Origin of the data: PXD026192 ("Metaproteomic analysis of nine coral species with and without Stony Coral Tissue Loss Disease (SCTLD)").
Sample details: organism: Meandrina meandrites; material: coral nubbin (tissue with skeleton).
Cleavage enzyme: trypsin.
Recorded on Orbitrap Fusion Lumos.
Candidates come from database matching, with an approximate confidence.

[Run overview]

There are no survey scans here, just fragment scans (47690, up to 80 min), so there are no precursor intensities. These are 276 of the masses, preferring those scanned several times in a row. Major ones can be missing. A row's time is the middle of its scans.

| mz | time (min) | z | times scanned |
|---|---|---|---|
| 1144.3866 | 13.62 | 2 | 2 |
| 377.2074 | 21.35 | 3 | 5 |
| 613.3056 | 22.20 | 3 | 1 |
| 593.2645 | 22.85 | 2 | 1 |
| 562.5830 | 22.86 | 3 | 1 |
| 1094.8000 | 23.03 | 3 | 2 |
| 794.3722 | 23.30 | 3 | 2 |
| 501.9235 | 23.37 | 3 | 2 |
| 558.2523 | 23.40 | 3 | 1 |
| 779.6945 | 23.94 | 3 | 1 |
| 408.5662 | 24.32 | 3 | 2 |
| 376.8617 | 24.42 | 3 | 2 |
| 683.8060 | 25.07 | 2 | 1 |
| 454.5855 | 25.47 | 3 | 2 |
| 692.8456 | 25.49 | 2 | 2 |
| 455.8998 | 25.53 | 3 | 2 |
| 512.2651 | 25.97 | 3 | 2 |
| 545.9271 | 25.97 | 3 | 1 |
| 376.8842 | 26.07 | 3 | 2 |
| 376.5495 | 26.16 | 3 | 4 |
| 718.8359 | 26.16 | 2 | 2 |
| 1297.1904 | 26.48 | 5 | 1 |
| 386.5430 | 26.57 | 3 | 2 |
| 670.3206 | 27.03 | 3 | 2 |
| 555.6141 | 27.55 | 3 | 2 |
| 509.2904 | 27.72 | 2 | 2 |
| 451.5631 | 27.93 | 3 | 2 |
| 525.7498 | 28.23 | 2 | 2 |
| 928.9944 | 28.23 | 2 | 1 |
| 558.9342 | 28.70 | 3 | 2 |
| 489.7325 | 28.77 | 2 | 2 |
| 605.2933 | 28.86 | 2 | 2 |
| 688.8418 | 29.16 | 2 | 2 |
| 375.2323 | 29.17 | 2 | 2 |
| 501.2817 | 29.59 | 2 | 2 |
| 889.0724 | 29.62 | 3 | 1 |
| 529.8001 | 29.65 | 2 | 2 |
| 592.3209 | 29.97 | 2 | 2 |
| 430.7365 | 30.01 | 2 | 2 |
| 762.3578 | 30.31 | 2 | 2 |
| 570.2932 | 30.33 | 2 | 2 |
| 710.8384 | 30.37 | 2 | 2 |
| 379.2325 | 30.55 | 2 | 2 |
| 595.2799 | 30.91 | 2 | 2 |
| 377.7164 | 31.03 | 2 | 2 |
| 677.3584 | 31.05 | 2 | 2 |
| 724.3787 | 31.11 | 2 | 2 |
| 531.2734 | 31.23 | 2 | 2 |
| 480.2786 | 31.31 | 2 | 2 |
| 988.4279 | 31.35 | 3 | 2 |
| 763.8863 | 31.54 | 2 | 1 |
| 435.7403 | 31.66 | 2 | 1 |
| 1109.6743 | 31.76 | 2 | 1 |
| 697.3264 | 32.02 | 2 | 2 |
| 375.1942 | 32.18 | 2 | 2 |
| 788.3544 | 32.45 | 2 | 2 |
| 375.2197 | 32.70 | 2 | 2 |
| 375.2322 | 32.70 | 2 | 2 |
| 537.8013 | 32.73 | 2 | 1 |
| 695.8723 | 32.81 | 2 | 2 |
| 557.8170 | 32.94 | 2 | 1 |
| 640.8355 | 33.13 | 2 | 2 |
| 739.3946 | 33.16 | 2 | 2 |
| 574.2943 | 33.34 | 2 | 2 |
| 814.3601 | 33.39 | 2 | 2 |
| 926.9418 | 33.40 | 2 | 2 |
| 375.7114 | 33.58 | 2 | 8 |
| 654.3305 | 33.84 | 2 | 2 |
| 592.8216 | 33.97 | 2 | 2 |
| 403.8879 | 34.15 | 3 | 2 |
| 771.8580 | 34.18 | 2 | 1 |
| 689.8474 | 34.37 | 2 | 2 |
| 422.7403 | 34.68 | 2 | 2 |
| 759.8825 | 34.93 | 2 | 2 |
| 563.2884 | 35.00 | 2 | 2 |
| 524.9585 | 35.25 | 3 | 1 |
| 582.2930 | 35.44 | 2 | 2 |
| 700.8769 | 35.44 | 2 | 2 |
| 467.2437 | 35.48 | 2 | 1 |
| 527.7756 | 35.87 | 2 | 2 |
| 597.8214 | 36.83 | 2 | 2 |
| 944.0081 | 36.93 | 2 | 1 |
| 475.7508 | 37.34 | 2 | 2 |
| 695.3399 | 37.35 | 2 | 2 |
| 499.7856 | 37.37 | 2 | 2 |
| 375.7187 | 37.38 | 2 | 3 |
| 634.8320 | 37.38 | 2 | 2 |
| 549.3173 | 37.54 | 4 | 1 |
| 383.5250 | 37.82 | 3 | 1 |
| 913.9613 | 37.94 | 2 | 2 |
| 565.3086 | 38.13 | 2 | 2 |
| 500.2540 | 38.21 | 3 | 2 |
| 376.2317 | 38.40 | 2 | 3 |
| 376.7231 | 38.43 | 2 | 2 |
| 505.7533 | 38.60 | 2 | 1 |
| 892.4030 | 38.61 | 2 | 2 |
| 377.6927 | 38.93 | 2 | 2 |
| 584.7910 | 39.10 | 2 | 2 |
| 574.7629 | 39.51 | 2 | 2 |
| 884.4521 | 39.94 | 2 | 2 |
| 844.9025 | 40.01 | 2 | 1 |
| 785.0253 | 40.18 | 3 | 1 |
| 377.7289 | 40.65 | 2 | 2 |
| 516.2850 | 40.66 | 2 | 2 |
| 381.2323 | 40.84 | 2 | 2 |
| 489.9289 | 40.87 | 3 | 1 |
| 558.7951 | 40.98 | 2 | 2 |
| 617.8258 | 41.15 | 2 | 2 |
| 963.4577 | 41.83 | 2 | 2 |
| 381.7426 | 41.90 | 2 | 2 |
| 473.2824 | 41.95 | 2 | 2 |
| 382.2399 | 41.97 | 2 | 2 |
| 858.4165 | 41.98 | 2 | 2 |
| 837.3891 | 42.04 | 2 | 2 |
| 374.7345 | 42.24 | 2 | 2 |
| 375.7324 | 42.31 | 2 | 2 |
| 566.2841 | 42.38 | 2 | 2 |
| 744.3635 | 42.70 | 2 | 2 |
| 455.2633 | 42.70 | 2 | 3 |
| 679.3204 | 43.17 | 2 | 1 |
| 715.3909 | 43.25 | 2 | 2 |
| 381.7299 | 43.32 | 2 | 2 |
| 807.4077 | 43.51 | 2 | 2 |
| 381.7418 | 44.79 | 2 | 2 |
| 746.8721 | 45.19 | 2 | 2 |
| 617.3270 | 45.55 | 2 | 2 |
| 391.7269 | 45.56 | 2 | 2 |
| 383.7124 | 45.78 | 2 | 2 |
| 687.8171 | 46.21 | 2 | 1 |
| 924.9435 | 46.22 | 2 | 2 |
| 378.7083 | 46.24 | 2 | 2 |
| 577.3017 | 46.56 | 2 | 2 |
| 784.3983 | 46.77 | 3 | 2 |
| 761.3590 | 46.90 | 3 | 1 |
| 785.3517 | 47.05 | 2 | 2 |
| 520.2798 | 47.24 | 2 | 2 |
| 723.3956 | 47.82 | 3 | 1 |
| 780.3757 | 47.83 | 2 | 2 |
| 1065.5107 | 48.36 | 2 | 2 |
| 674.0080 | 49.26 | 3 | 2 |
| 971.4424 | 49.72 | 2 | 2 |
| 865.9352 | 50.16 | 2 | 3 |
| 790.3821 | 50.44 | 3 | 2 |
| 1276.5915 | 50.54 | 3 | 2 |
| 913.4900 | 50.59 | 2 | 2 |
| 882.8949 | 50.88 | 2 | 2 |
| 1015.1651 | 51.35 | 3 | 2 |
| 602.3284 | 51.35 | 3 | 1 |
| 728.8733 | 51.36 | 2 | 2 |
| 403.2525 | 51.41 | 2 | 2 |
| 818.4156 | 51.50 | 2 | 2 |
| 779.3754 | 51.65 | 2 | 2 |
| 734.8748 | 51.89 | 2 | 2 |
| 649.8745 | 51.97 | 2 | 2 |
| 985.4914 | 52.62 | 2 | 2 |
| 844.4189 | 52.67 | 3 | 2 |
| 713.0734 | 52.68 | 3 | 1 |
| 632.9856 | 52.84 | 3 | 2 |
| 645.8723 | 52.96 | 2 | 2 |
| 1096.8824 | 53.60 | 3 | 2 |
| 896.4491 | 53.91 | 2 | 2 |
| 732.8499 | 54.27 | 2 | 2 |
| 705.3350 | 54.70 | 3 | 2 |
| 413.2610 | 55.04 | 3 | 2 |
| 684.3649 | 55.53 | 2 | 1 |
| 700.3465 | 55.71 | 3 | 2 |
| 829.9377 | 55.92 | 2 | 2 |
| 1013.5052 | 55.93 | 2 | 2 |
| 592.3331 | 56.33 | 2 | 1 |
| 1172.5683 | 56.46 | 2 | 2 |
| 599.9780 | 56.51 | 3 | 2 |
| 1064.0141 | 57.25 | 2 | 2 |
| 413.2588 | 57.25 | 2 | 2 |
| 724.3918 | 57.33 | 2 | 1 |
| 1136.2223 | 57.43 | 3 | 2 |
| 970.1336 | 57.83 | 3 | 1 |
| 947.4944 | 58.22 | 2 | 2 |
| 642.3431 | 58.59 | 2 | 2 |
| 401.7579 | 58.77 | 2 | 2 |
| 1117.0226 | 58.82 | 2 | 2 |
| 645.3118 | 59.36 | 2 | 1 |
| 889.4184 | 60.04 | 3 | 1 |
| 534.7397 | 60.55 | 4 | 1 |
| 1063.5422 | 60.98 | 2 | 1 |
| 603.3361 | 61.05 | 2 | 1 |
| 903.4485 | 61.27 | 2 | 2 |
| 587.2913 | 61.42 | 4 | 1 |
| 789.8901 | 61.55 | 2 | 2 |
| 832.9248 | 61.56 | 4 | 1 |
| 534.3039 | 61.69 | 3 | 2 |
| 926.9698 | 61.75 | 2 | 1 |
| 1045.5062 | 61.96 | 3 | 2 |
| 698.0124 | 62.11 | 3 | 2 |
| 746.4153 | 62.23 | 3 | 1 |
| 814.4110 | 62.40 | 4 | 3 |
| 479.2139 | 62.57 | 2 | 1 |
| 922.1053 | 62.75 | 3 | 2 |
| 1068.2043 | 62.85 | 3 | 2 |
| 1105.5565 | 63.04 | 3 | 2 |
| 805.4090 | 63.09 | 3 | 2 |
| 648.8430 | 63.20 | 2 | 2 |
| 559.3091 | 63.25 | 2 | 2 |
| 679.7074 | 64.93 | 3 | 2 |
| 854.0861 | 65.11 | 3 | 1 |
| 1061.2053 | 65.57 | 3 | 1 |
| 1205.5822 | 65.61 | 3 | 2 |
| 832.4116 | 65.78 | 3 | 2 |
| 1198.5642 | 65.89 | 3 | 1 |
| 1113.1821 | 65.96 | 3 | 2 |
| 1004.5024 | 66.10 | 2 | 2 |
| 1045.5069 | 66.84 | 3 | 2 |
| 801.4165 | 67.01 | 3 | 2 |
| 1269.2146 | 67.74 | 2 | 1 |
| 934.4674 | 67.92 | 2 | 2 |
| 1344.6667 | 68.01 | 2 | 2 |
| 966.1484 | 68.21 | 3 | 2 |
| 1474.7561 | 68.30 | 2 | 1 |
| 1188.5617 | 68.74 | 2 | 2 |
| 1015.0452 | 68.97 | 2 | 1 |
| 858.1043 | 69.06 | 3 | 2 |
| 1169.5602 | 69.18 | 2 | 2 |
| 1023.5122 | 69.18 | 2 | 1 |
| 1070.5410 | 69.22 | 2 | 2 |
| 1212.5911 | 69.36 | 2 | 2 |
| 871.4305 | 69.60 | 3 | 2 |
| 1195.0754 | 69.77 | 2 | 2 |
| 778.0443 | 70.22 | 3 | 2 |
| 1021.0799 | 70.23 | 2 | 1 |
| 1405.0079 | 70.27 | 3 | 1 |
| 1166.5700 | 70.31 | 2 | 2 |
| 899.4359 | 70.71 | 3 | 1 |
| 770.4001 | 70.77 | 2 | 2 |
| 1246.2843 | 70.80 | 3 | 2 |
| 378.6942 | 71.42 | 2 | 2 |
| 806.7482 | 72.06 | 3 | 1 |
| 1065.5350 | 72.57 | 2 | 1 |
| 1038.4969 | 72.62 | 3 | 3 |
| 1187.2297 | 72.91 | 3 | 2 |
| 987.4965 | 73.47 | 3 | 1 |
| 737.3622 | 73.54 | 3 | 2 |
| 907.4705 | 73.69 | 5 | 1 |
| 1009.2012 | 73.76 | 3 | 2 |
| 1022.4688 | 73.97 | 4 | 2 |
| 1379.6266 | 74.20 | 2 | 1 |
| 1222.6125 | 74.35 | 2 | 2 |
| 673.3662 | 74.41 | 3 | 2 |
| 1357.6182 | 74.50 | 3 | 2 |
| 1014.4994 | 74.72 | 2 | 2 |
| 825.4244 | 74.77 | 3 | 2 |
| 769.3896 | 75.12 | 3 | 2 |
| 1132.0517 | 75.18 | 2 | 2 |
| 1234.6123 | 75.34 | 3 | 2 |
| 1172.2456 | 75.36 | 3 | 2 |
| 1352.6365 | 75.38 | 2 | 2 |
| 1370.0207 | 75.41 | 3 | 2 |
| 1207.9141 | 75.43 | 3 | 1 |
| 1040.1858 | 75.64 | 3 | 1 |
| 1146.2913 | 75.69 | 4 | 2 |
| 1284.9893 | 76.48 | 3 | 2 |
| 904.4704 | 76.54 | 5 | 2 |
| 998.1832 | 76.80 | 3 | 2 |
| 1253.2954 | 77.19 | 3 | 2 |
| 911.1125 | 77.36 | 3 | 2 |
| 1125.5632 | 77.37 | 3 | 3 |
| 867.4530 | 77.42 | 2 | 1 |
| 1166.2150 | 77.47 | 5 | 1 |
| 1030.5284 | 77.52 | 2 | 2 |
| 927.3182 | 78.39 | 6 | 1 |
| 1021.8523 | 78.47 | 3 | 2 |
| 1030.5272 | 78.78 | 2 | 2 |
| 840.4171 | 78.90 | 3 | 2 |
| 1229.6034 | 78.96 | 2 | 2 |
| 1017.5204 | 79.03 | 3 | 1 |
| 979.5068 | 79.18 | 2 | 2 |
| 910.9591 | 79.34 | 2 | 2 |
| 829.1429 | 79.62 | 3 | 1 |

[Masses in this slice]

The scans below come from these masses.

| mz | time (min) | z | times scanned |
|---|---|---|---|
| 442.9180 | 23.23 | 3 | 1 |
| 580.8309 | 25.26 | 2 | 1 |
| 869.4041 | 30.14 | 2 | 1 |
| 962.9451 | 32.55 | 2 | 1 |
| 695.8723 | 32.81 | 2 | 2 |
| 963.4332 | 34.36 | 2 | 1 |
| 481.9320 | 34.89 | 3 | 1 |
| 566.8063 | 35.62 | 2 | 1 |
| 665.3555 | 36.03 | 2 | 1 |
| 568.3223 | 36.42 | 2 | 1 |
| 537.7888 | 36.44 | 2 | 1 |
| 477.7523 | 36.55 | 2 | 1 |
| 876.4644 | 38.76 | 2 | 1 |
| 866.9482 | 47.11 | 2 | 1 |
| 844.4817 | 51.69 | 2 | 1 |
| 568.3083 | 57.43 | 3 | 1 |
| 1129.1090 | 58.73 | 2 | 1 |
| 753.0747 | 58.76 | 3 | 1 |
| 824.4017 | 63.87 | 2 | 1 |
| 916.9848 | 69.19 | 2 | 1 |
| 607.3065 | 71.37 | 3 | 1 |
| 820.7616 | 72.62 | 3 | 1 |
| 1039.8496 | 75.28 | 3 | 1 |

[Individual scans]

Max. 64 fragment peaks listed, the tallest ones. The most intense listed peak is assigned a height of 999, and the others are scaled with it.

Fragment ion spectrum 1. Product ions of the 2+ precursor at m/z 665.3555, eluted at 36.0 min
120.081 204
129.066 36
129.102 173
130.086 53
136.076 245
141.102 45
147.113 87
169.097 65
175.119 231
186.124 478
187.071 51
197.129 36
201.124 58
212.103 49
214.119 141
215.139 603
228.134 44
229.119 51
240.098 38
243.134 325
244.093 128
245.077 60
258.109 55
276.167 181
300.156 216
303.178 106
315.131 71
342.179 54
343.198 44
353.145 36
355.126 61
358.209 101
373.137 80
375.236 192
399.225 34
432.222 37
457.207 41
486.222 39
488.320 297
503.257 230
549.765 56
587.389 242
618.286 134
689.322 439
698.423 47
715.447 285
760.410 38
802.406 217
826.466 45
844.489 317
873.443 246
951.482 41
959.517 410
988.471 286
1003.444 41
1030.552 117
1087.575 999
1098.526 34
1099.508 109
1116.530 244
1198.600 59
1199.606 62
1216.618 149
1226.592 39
Labelled peaks: 1087.575 [y10+], 215.139 [a2+], 959.517 [y8+], 243.134 [b2+], 844.489 [y7+], 488.320 [y4+], 715.447 [y6+], 587.389 [y5+], 175.119 [y1+], 300.156 [b3+], 375.236 [y3+], 276.167 [y2+], 1216.618 [y11+], 244.093 [int. GAN[+0.9840]], 1030.552 [y9+], 358.209 [y3-NH3+], 373.137 [int. N[+0.9840]EQ], 1199.606 [y11-H2O+ isotope], 355.126 [int. N[+0.9840]EQ-H2O], 245.077 [int. N[+0.9840]E], 1198.600 [y11-H2O+], 201.124 [int. VT], 258.109 [int. EQ], 187.071 [int. EG], 698.423 [y6-NH3+], 228.134 [int. QV], 486.222 [b5+], 240.098 [int. EQ-H2O], 129.066 [int. GA]
Assignment: LEGAN[+0.9840]EQVLVTR (confident, 99%)

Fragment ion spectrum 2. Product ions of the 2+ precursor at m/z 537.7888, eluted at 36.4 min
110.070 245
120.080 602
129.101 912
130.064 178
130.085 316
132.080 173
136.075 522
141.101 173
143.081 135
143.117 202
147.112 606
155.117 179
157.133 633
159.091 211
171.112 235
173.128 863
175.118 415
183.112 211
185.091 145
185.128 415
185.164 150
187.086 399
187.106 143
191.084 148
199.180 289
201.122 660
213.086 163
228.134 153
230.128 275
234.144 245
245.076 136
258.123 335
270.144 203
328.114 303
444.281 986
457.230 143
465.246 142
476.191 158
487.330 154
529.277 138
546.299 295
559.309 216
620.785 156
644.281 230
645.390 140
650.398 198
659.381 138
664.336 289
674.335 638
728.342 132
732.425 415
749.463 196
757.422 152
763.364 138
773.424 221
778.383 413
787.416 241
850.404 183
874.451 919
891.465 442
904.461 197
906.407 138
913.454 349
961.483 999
Labelled peaks: 175.118 [y1+], 546.299 [y5+], 171.112 [b2+], 773.424 [y7+], 143.117 [a2+], 904.461 [y8+], 529.277 [b5+], 659.381 [y6+]
Assignment: VAMNILNSGR (leaning, 75%)

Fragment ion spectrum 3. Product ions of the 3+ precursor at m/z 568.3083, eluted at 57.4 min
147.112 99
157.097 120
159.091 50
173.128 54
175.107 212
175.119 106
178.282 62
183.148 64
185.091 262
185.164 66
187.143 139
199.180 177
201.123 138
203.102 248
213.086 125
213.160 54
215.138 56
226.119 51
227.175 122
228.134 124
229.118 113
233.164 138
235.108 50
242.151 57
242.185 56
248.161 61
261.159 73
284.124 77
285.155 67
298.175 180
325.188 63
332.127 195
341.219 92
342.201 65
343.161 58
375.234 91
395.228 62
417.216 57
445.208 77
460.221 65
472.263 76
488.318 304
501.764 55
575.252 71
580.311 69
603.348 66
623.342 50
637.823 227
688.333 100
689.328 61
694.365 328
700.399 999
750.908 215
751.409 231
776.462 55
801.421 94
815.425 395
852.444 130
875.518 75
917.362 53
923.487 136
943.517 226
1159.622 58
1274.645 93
Labelled peaks: 700.399 [y6+], 815.425 [y7+], 694.365 [y12++], 488.318 [y4+], 185.091 [b2-H2O+], 203.102 [b2+], 751.409 [y13++ isotope], 637.823 [y11++], 943.517 [y8+], 750.908 [y13++], 175.107 [a2+], 332.127 [int. LDC], 298.175 [b3-H2O+], 199.180 [int. IL-CO], 187.143 [int. TI-CO], 201.123 [int. IS], 213.086 [int. DP], 227.175 [int. IL], 229.118 [int. LD], 175.119 [y1+], 801.421 [y14++], 1274.645 [y11+], 375.234 [y3+], 445.208 [int. ILDC], 472.263 [y8++], 580.311 [y10++], 603.348 [y5+], 460.221 [int. DCLK], 342.201 [int. ILD], 1159.622 [y10+], 215.138 [int. TI], 242.185 [int. LK], 173.128 [int. IS-CO]
Assignment: TTILDCLKDPDISIR (confident, 99%)

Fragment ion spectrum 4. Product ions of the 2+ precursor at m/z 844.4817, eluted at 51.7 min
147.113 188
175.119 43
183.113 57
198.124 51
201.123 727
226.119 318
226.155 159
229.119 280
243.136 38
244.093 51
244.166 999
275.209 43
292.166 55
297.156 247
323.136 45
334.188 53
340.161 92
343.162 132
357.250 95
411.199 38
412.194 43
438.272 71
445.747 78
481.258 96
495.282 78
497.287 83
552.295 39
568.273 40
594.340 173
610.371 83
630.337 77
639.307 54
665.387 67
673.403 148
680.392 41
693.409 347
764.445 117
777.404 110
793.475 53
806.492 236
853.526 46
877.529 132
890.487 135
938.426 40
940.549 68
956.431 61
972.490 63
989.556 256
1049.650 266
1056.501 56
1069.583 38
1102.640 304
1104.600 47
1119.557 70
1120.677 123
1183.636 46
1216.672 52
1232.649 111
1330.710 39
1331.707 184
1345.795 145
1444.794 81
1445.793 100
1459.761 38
Labelled peaks: 244.166 [y2+], 201.123 [a2+], 693.409 [int. PVHFLV], 226.119 [int. PQ], 229.119 [b2+], 1049.650 [y9+], 297.156 [int. PQA], 147.113 [y1+], 1331.707 [b12+], 594.340 [int. PVHFL], 226.155 [y2-H2O+], 673.403 [y12++], 1345.795 [y12+], 343.162 [b3+], 1120.677 [y10+], 1232.649 [b11+], 1445.793 [b13+ isotope], 481.258 [int. PVHF], 357.250 [y3+], 340.161 [int. NPQ], 497.287 [int. VHFL], 1444.794 [b13+], 630.337 [int. PQAPVH], 1119.557 [b10+], 972.490 [b9+], 639.307 [b6+], 334.188 [int. PVH], 198.124 [int. PQ-CO], 853.526 [y7+], 568.273 [b5+], 411.199 [int. NPQA]
Assignment: DINPQAPVHFLVIPK (confident, 99%)

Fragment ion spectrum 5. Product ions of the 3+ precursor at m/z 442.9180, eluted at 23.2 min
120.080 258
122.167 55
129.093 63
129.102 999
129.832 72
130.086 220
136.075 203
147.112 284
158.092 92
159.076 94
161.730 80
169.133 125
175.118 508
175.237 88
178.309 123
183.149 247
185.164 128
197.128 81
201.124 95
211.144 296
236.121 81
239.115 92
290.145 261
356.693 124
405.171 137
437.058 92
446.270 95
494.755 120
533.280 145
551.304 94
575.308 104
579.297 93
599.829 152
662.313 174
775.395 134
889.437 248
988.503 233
Labelled peaks: 175.118 [y1+], 211.144 [b4-NH3++], 290.145 [y2+], 889.437 [y7+], 988.503 [y8+], 662.313 [y5+], 599.829 [y10++], 405.171 [y3+], 775.395 [y6+], 494.755 [y8++], 551.304 [y9++], 158.092 [y1-NH3+]
Assignment: KPLVNLEKDDR (confident, 99%)

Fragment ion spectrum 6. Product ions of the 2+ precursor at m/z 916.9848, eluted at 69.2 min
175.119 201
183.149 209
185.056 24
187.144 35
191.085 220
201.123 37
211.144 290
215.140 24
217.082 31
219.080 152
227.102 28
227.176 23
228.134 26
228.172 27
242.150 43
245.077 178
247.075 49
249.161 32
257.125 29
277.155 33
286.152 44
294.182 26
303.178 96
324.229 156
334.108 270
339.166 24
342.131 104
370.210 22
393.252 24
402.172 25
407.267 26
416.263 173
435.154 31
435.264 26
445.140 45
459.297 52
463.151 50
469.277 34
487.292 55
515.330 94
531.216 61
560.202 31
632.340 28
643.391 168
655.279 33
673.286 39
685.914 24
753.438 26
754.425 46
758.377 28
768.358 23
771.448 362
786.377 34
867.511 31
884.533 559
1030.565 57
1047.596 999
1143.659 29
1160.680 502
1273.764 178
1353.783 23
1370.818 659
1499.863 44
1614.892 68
Labelled peaks: 1047.596 [y8+], 1370.818 [y11+], 884.533 [y7+], 1160.680 [y9+], 771.448 [y6+], 211.144 [int. PL], 334.108 [b3+], 191.085 [a2+], 183.149 [int. PL-CO], 175.119 [y1+], 245.077 [int. DE], 1273.764 [y10+], 416.263 [y3+], 643.391 [y5+], 324.229 [int. PLL], 219.080 [b2+], 342.131 [int. DEP], 303.178 [y2+], 515.330 [y4+], 1614.892 [y13+], 1030.565 [y8-NH3+], 487.292 [int. PLLY], 463.151 [b4+], 247.075 [int. MD], 754.425 [y6-NH3+], 445.140 [b4-H2O+], 1499.863 [y12+], 286.152 [y2-NH3+], 242.150 [int. LQ], 673.286 [b6+], 469.277 [int. LQQV], 786.377 [b7+], 655.279 [b6-H2O+], 277.155 [int. LY], 249.161 [int. LY-CO], 217.082 [int. DE-CO], 867.511 [y7-NH3+], 560.202 [b5+], 435.154 [a4+], 1143.659 [y9-NH3+], 257.125 [int. QQ], 758.377 [a7+], 227.102 [int. EP], 228.134 [int. QV], 685.914 [y11++], 768.358 [b7-H2O+], 1353.783 [y11-NH3+], 227.176 [int. LL], 370.210 [int. LQQ]
Assignment: SMDEPLLYLQQVLQR (confident, 99%)

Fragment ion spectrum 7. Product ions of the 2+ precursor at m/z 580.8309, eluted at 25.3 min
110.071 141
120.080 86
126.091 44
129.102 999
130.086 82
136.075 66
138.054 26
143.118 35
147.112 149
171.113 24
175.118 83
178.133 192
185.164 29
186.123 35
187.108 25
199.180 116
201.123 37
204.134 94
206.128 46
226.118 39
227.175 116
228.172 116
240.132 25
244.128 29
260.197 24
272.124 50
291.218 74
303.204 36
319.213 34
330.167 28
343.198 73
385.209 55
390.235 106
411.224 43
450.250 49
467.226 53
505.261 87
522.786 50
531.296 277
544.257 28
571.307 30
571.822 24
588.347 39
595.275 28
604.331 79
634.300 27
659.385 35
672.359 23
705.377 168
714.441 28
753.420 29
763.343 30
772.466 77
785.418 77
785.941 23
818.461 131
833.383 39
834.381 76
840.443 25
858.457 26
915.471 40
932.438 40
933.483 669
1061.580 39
Labelled peaks: 129.102 [y1-H2O+], 933.483 [y9+], 531.296 [y10++], 705.377 [y7+], 147.112 [y1+], 818.461 [y8+], 228.172 [b2+], 204.134 [y2+], 130.086 [y1-NH3+], 604.331 [y6+], 343.198 [b3+], 385.209 [b7-H2O++], 522.786 [y10-NH3++], 915.471 [y9-H2O+], 1061.580 [y10+], 303.204 [y3+], 186.123 [y2-H2O+], 330.167 [int. DLT], 858.457 [b8+], 187.108 [y2-NH3+], 840.443 [b8-H2O+], 571.822 [prec-H2O++]
Assignment: VKDLTSE[+14.0157]AVGK (fairly confident, 85%)

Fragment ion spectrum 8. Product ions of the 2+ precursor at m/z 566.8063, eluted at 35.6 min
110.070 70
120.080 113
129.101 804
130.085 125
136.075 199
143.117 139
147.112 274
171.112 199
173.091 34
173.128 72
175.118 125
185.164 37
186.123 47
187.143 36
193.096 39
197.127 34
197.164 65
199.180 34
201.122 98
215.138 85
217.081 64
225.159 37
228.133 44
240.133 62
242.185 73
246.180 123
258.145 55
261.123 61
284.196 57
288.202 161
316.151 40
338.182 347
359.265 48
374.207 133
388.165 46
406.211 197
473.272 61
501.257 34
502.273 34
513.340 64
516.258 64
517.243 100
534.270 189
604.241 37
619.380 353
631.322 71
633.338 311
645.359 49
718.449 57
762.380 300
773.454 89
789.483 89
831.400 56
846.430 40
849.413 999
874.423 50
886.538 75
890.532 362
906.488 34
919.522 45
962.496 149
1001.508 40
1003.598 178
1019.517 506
Labelled peaks: 849.413 [y7+], 129.101 [y1-H2O+], 1019.517 [y9+], 633.338 [y5+], 762.380 [y6+], 147.112 [y1+], 171.112 [b2+], 406.211 [y3+], 534.270 [y4+], 962.496 [y8+], 143.117 [a2+], 130.085 [y1-NH3+], 246.180 [y2+], 517.243 [y4-NH3+], 201.122 [int. LS], 173.128 [int. LS-CO], 217.081 [int. SE], 516.258 [y4-H2O+], 240.133 [int. GLS-H2O], 284.196 [b3+], 831.400 [y7-H2O+], 258.145 [int. GLS], 388.165 [int. VQC[+57.0215]], 228.133 [int. VQ], 316.151 [int. SEV], 1001.508 [y9-H2O+], 501.257 [y9-H2O++]
Assignment: LGLSEVQC[+57.0215]VK (confident, 99%)

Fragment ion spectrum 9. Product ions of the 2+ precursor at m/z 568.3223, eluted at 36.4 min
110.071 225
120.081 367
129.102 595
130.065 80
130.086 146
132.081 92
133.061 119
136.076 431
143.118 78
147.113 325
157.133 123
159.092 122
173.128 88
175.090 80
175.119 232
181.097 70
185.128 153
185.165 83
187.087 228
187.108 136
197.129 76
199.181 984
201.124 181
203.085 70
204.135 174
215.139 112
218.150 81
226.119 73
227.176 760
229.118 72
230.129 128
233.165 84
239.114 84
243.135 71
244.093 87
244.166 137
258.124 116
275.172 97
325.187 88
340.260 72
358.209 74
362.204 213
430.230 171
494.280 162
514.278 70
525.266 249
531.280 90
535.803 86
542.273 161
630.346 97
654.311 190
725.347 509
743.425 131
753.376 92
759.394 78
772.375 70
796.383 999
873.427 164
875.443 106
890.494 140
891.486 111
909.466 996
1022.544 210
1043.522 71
Labelled peaks: 796.383 [y8+], 909.466 [y9+], 199.181 [a2+], 227.176 [b2+], 129.102 [y1-H2O+], 725.347 [y7+], 136.076 [immonium Y], 147.113 [y1+], 525.266 [y5+], 362.204 [y4+], 1022.544 [y10+], 654.311 [y6+], 201.124 [y2-NH3+], 185.128 [int. IA], 130.086 [y1-NH3+], 157.133 [int. IA-CO], 275.172 [y3+], 218.150 [y2+], 340.260 [b3+]
Assignment: ILIAAEYSGAK (confident, 99%)

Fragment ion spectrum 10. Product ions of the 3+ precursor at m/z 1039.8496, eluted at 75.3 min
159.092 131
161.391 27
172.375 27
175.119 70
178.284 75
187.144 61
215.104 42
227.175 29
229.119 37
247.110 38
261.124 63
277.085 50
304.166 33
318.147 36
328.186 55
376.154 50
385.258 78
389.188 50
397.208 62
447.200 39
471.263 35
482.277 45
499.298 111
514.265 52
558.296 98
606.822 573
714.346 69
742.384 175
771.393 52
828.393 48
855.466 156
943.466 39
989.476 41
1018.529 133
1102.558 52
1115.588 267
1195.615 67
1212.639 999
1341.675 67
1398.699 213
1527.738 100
Labelled peaks: 1212.639 [y10+], 606.822 [y10++], 1115.588 [y9+], 1398.699 [y12+], 742.384 [y6+], 855.466 [y7+], 1018.529 [y8+], 159.092 [immonium W], 499.298 [y4+], 1527.738 [y13+], 558.296 [y9++], 385.258 [y3+], 175.119 [y1+], 714.346 [int. PPYLNE], 1341.675 [y11+], 1195.615 [y10-NH3+], 261.124 [int. PY], 328.186 [b3+], 1102.558 [b10+], 514.265 [b4+], 277.085 [int. EM[+15.9949]], 376.154 [int. EM[+15.9949]V], 482.277 [y4-NH3+], 215.104 [b2+], 247.110 [int. M[+15.9949]V], 229.119 [int. DI], 318.147 [int. GIM[+15.9949]], 471.263 [int. PPYL]
Assignment: VDIWSLGIM[+15.9949]AIEM[+15.9949]VEGEPPYLNENPLR (confident, 99%)

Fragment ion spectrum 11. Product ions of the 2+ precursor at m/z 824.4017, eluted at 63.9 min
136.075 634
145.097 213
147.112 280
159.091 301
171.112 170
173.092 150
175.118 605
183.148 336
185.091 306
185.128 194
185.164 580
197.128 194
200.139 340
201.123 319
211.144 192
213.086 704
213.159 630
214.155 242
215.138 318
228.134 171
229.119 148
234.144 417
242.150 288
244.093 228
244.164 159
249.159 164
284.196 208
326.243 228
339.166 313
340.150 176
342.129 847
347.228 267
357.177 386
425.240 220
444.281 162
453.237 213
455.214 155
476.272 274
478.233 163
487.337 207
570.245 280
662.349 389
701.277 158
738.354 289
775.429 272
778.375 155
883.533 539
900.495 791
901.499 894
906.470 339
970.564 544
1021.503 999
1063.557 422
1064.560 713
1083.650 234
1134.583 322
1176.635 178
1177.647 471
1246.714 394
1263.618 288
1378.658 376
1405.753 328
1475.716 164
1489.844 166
Labelled peaks: 1021.503 [y8+], 342.129 [int. PDE], 234.144 [y2+], 662.349 [y5+], 1378.658 [y11+], 906.470 [y7+], 1134.583 [y9+], 159.091 [immonium W], 738.354 [y12++], 242.150 [a3+], 1263.618 [y10+], 147.112 [y1+], 476.272 [y4+], 775.429 [y6+], 347.228 [y3+], 145.097 [a2+], 1475.716 [y12+], 701.277 [int. PDEIDM], 455.214 [int. PDEI], 173.092 [b2+]
Assignment: ATPDEIDMLWELSK (confident, 99%)

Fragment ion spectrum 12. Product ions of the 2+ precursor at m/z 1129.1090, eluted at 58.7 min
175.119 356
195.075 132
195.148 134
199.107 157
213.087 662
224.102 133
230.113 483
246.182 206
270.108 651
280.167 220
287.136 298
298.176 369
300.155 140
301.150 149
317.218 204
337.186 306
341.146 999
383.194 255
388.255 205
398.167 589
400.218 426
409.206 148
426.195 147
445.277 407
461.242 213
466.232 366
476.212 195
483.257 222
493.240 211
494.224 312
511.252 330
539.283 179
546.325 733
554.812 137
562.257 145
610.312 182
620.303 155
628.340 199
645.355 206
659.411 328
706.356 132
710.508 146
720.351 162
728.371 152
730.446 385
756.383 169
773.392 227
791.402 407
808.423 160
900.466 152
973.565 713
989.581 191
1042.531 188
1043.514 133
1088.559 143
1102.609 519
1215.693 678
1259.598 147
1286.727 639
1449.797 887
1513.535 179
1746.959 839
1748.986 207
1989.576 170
Labelled peaks: 341.146 [int. PDQ], 1449.797 [y15+], 1746.959 [y18+], 546.325 [y6+], 973.565 [y11+], 1215.693 [y13+], 213.087 [int. PD], 270.108 [int. GPD], 1286.727 [y14+], 398.167 [int. GPDQ], 1102.609 [y12+], 230.113 [int. TGA], 791.402 [b8-NH3+], 445.277 [y5+], 730.446 [y8+], 298.176 [int. PTV], 511.252 [b5+], 659.411 [y7+], 494.224 [b5-NH3+], 383.194 [b4+], 483.257 [a5+], 280.167 [int. PTV-H2O], 461.242 [int. PTVY], 493.240 [b5-H2O+], 246.182 [y2+], 388.255 [y4+], 317.218 [y3+], 1042.531 [b10+], 808.423 [b8+], 199.107 [int. PT], 301.150 [int. TGAA], 300.155 [int. LEG]
Assignment: LGPDQPTVYALEGSVAITGAAVK (confident, 99%)

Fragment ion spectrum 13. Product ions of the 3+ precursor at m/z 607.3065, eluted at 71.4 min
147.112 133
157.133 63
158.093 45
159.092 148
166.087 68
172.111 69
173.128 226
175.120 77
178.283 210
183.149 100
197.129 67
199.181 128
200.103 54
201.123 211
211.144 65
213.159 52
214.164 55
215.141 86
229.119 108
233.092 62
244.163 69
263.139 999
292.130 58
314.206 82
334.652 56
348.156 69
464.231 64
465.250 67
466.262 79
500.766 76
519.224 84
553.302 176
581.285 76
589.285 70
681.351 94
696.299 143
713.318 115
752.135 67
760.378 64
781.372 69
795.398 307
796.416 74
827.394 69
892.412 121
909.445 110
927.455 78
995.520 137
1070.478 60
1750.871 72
Labelled peaks: no ion series assigned
Assignment: no confident match

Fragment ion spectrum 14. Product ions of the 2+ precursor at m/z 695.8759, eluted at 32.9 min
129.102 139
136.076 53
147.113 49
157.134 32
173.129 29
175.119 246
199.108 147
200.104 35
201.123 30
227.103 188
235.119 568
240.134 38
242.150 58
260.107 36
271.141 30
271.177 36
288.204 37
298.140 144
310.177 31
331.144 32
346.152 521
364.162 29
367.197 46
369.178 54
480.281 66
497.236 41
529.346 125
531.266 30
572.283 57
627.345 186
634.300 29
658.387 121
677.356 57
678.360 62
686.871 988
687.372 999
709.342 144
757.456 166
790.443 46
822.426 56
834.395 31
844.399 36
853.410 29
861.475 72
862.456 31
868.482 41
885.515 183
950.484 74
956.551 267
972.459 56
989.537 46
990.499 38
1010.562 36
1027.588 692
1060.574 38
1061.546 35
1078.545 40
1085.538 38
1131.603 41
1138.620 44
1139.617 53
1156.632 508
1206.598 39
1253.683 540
Labelled peaks: 687.372 [prec-H2O++ isotope], 686.871 [prec-H2O++], 1027.588 [y9+], 235.119 [b2+], 1253.683 [y11+], 346.152 [b3-H2O+], 1156.632 [y10+], 956.551 [y8+], 175.119 [y1+], 227.103 [int. PE], 627.345 [y11++], 885.515 [y7+], 757.456 [y6+], 199.108 [int. PE-CO], 298.140 [int. PEA], 529.346 [y4+], 658.387 [y5+], 972.459 [b9-H2O+], 369.178 [int. PEAA], 1139.617 [y10-H2O+ isotope], 1138.620 [y10-H2O+], 497.236 [int. PEAAQ], 868.482 [y7-NH3+], 1085.538 [b10-H2O+], 288.204 [y2+], 271.177 [y2-NH3+], 844.399 [b8-H2O+], 1010.562 [y9-NH3+], 200.104 [int. AQ], 271.141 [int. AAQ], 634.300 [b6+], 364.162 [b3+]
Assignment: HPEAAQVEQIIR (confident, 99%)
Looks chimeric with: LAGAQQIHSFYR/2 at m/z 695.87, with 242.150 [b3+], 572.283 [y4+], 709.342 [y5+], 822.426 [y6+], 950.484 [y7+], 1078.545 [y8+], 1206.598 [y10+]

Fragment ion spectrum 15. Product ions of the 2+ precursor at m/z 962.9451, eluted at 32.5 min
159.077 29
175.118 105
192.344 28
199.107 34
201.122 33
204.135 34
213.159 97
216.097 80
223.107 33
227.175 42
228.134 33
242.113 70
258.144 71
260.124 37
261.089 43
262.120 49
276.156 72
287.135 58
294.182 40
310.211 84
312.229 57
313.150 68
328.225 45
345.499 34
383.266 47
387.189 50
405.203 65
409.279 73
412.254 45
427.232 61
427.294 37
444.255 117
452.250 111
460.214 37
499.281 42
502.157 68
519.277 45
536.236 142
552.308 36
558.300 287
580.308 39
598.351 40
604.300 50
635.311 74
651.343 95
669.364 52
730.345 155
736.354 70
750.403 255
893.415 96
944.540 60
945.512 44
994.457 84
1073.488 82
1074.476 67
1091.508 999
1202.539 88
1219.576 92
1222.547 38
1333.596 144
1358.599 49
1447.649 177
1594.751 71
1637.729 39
Labelled peaks: 1091.508 [y10+], 558.300 [y5+], 1447.649 [y13+], 730.345 [y7+], 1333.596 [y12+], 444.255 [y4+], 175.118 [y1+], 893.415 [y8+], 1219.576 [y11+], 1202.539 [y11-NH3+], 994.457 [y9+], 1073.488 [y10-H2O+], 242.113 [b3-H2O+], 313.150 [b4-H2O+], 1074.476 [y10-NH3+], 427.232 [y4-NH3+], 262.120 [int. FN], 460.214 [b5-H2O+], 260.124 [b3+], 199.107 [int. PT], 159.077 [b2+]
Assignment: TGTAFNNQPTYGDNPTAR (confident, 99%)

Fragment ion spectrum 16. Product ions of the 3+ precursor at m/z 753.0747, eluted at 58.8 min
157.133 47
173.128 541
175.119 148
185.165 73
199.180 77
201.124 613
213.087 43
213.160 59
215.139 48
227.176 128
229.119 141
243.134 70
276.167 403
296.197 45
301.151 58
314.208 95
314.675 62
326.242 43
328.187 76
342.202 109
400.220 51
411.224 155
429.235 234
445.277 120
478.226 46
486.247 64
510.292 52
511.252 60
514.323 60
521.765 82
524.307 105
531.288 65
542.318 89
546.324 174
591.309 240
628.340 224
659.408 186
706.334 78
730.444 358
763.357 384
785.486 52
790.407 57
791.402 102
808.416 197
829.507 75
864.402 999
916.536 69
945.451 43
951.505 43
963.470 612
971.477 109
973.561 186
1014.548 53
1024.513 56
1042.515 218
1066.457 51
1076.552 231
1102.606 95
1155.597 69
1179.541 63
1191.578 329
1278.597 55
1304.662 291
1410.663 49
The same neutral mass as scan 12, in a different charge state and at about the same time. Recurring here: scan 12's b8+, b10+, y5+, y6+, y7+, y8+, y11+ and y12+.
Labelled peaks: 730.444 [y8+], 1042.515 [b10+], 808.416 [b8+], 659.408 [y7+], 973.561 [y11+], 546.324 [y6+], 445.277 [y5+], 971.477 [b9+], 791.402 [b8-NH3+], 1102.606 [y12+], 829.507 [y9+], 916.536 [y10+], 1155.597 [b11+], 511.252 [b5+], 301.151 [int. TGAA], 790.407 [b8-H2O+], 1024.513 [b10-H2O+], 1410.663 [b14-H2O+]
Assignment: LGPDQPTVYALEGSVAITGAAVK (confident, 99%)

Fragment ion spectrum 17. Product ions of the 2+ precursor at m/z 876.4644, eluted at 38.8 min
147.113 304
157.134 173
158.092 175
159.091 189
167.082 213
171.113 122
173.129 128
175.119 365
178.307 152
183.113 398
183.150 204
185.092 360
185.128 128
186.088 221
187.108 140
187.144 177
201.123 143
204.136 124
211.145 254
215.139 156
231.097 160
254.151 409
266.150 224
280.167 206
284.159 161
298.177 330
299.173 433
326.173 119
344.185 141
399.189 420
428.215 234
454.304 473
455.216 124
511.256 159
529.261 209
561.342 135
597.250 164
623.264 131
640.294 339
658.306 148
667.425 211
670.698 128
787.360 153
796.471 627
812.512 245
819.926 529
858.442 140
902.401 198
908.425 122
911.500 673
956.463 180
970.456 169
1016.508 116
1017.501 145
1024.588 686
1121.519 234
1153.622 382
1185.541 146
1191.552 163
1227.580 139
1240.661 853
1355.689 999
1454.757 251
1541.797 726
Labelled peaks: no ion series assigned
Assignment: no peptide assigned

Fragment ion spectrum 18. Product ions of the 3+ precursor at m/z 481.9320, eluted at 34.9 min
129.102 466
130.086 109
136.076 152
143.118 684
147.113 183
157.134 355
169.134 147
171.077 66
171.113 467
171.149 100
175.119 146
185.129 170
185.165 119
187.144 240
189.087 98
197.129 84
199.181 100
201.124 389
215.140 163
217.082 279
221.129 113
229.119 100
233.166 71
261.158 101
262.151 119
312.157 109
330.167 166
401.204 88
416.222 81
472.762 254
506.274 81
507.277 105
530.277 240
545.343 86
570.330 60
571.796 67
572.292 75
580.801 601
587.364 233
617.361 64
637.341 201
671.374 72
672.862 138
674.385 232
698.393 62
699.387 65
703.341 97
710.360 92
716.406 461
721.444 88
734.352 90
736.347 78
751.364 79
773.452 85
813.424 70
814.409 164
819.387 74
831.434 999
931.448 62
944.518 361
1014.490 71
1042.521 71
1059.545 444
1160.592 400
Labelled peaks: 831.434 [y7+], 143.118 [a2+], 580.801 [y10++], 171.113 [b2+], 129.102 [y1-H2O+], 716.406 [y6+], 1059.545 [y9+], 1160.592 [y10+], 201.124 [int. DI-CO], 944.518 [y8+], 157.134 [int. AI-CO], 217.082 [int. TD], 472.762 [y8++], 187.144 [int. IT-CO], 530.277 [y9++], 587.364 [y5+], 637.341 [y11++], 147.113 [y1+], 185.129 [int. AI], 330.167 [int. ITD], 814.409 [y7-NH3+], 215.140 [int. IT], 672.862 [y12++], 130.086 [y1-NH3+], 312.157 [int. ITD-H2O], 261.158 [y2+], 229.119 [int. DI], 189.087 [int. TD-CO], 401.204 [int. AITD], 197.129 [int. IT-H2O], 416.222 [y7++], 572.292 [y10-NH3++], 1042.521 [y9-NH3+], 813.424 [y7-H2O+], 571.796 [y10-H2O++], 699.387 [y6-NH3+], 698.393 [y6-H2O+]
Assignment: VAITDIDEGRLNK (confident, 99%)

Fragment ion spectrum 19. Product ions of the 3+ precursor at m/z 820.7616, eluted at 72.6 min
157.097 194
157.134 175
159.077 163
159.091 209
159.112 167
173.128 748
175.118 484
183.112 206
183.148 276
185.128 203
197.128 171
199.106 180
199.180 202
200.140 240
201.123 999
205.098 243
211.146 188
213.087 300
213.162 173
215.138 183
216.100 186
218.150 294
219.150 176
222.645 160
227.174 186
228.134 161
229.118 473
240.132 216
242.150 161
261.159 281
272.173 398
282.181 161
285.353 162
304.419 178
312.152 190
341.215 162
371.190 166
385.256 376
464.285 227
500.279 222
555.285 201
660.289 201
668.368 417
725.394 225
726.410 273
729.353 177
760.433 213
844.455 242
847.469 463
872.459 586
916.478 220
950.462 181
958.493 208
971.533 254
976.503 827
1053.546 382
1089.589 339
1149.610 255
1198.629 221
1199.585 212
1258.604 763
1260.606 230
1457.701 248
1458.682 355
Labelled peaks: 976.503 [y8+], 1258.604 [b12+], 872.459 [b8+], 175.118 [y1+], 847.469 [y7+], 668.368 [b6+], 272.173 [y2+], 385.256 [y3+], 1089.589 [y9+], 971.533 [b9+], 725.394 [b7+], 500.279 [y4+], 240.132 [b4-NH3++], 760.433 [y6+], 958.493 [y8-H2O+]
Assignment: R[+14.0157]VEPATGFVDGDLIESFLDLPR (tentative, 45%) / RVE[+14.0157]PATGFVDGDLIESFLDLPR (tentative, 40%)
These differ only in where the modification sits.

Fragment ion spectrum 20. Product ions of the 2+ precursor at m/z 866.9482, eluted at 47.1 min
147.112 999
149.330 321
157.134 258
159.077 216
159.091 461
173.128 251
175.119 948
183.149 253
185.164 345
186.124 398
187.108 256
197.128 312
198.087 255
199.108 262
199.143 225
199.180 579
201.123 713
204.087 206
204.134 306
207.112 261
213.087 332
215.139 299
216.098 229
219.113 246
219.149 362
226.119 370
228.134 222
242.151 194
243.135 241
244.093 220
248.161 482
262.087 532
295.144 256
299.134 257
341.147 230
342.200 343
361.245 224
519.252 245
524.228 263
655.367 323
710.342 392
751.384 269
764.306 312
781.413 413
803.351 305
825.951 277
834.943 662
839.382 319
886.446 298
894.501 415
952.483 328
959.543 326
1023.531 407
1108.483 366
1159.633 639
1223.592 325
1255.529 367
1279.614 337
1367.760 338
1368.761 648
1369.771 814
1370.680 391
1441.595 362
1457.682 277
Labelled peaks: 147.112 [y1+], 834.943 [prec-CH4SO++], 248.161 [y2+], 894.501 [y8+], 781.413 [y7+], 1023.531 [y9+], 710.342 [b6+], 1370.680 [y12+], 952.483 [b8+], 959.543 [y9-CH4SO+], 839.382 [b7+], 199.108 [b2-NH3+], 361.245 [y3+]
Assignment: KSFFAEEISSM[+15.9949]VLTK (confident, 99%)

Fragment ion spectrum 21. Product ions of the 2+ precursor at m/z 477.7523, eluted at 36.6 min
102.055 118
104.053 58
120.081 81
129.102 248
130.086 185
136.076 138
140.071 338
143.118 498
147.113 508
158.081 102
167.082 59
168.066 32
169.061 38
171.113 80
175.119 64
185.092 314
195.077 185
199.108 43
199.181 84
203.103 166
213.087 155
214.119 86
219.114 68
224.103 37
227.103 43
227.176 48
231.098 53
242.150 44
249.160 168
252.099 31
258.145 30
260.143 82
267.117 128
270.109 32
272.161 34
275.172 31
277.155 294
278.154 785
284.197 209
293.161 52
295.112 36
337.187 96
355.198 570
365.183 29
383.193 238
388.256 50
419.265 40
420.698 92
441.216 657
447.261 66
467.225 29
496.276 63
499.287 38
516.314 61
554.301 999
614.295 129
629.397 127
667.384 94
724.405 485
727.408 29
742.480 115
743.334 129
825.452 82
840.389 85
Labelled peaks: 554.301 [y4+], 278.154 [y2+], 441.216 [y3+], 147.113 [y1+], 143.118 [int. GI-CO], 724.405 [y6+], 277.155 [int. LY], 129.102 [y1-H2O+], 383.193 [b4-H2O+], 284.197 [int. GIL], 130.086 [y1-NH3+], 249.160 [int. LY-CO], 203.103 [a2+], 213.087 [b2-H2O+], 136.076 [immonium Y], 267.117 [int. YM-CO], 102.055 [a1+], 667.384 [y5+], 199.181 [int. IL-CO], 260.143 [y2-H2O+], 825.452 [y7+], 171.113 [int. GI], 447.261 [int. GILY], 496.276 [b5-H2O+], 104.053 [immonium M], 231.098 [b2+], 227.176 [int. IL], 295.112 [int. YM], 272.161 [int. TGI], 270.109 [b3-H2O+]
Assignment: ETGILYMK (confident, 99%)

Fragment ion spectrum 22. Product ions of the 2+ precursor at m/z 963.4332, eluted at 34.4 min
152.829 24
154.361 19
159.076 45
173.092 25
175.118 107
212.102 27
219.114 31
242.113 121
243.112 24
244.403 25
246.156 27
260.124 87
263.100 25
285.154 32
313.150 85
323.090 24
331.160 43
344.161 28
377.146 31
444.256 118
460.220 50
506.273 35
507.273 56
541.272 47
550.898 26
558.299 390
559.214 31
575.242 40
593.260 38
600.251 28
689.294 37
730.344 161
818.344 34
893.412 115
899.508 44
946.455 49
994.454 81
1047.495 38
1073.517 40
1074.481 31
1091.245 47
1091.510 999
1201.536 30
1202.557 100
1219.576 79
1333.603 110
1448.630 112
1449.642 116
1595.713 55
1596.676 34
Labelled peaks: 1091.510 [y10+], 558.299 [y5+], 730.344 [y7+], 242.113 [b3-H2O+], 444.256 [y4+], 1449.642 [y13+ isotope], 893.412 [y8+], 1448.630 [y13+], 1333.603 [y12+], 175.118 [y1+], 1202.557 [y11-NH3+], 260.124 [b3+], 313.150 [b4-H2O+], 994.454 [y9+], 1219.576 [y11+], 1595.713 [y14+], 460.220 [b5-H2O+], 541.272 [y5-NH3+], 159.076 [b2+], 331.160 [b4+], 575.242 [b6-H2O+], 1073.517 [y10-H2O+], 593.260 [b6+], 689.294 [b7-H2O+], 818.344 [b8-NH3+], 1074.481 [y10-NH3+], 219.114 [int. AF], 377.146 [int. FDN], 246.156 [y2+], 212.102 [int. NP], 173.092 [int. TA], 263.100 [int. FD]
Assignment: TGTAFDNQPTYGDNPTAR (confident, 99%)

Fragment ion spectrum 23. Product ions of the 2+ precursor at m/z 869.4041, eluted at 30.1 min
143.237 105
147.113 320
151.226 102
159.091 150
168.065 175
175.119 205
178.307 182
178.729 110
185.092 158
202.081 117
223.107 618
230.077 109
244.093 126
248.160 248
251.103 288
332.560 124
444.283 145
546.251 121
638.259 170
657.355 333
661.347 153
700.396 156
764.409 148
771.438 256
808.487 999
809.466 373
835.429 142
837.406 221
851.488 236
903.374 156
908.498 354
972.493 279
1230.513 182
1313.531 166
Labelled peaks: 223.107 [a2+], 908.498 [y8-CH4SO+], 147.113 [y1+], 251.103 [b2+], 972.493 [y8+], 771.438 [y7-CH4SO+], 248.160 [y2+], 837.406 [prec-CH4SO++], 1230.513 [b10+], 638.259 [b5+], 903.374 [b7+], 700.396 [y6-CH4SO+], 159.091 [immonium W], 444.283 [y4-CH4SO+], 835.429 [y7+]
Assignment: SYSNWQHAQQM[+15.9949]LTK (confident, 99%)

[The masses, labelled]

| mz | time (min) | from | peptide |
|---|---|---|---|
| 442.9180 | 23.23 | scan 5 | KPLVNLEKDDR |
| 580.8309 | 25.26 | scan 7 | VKDLTSE[+14.0157]AVGK |
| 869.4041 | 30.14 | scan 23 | SYSNWQHAQQM[+15.9949]LTK |
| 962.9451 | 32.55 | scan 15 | TGTAFNNQPTYGDNPTAR |
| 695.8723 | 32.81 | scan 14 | HPEAAQVEQIIR |
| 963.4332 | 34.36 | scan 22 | TGTAFDNQPTYGDNPTAR |
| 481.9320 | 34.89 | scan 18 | VAITDIDEGRLNK |
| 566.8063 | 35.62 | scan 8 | LGLSEVQC[+57.0215]VK |
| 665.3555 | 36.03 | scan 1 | LEGAN[+0.9840]EQVLVTR |
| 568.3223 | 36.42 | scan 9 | ILIAAEYSGAK |
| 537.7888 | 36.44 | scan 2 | VAMNILNSGR (uncertain) |
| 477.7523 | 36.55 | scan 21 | ETGILYMK |
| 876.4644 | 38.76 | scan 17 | unassigned |
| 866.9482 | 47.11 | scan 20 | KSFFAEEISSM[+15.9949]VLTK |
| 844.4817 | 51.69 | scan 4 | DINPQAPVHFLVIPK |
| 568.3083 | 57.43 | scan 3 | TTILDCLKDPDISIR |
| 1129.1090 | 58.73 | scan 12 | LGPDQPTVYALEGSVAITGAAVK |
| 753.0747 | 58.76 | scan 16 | LGPDQPTVYALEGSVAITGAAVK |
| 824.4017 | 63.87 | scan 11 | ATPDEIDMLWELSK |
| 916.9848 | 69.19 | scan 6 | SMDEPLLYLQQVLQR |
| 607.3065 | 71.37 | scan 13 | unassigned |
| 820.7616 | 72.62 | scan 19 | R[+14.0157]VEPATGFVDGDLIESFLDLPR (site uncertain) |
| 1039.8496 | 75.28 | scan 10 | VDIWSLGIM[+15.9949]AIEM[+15.9949]VEGEPPYLNENPLR |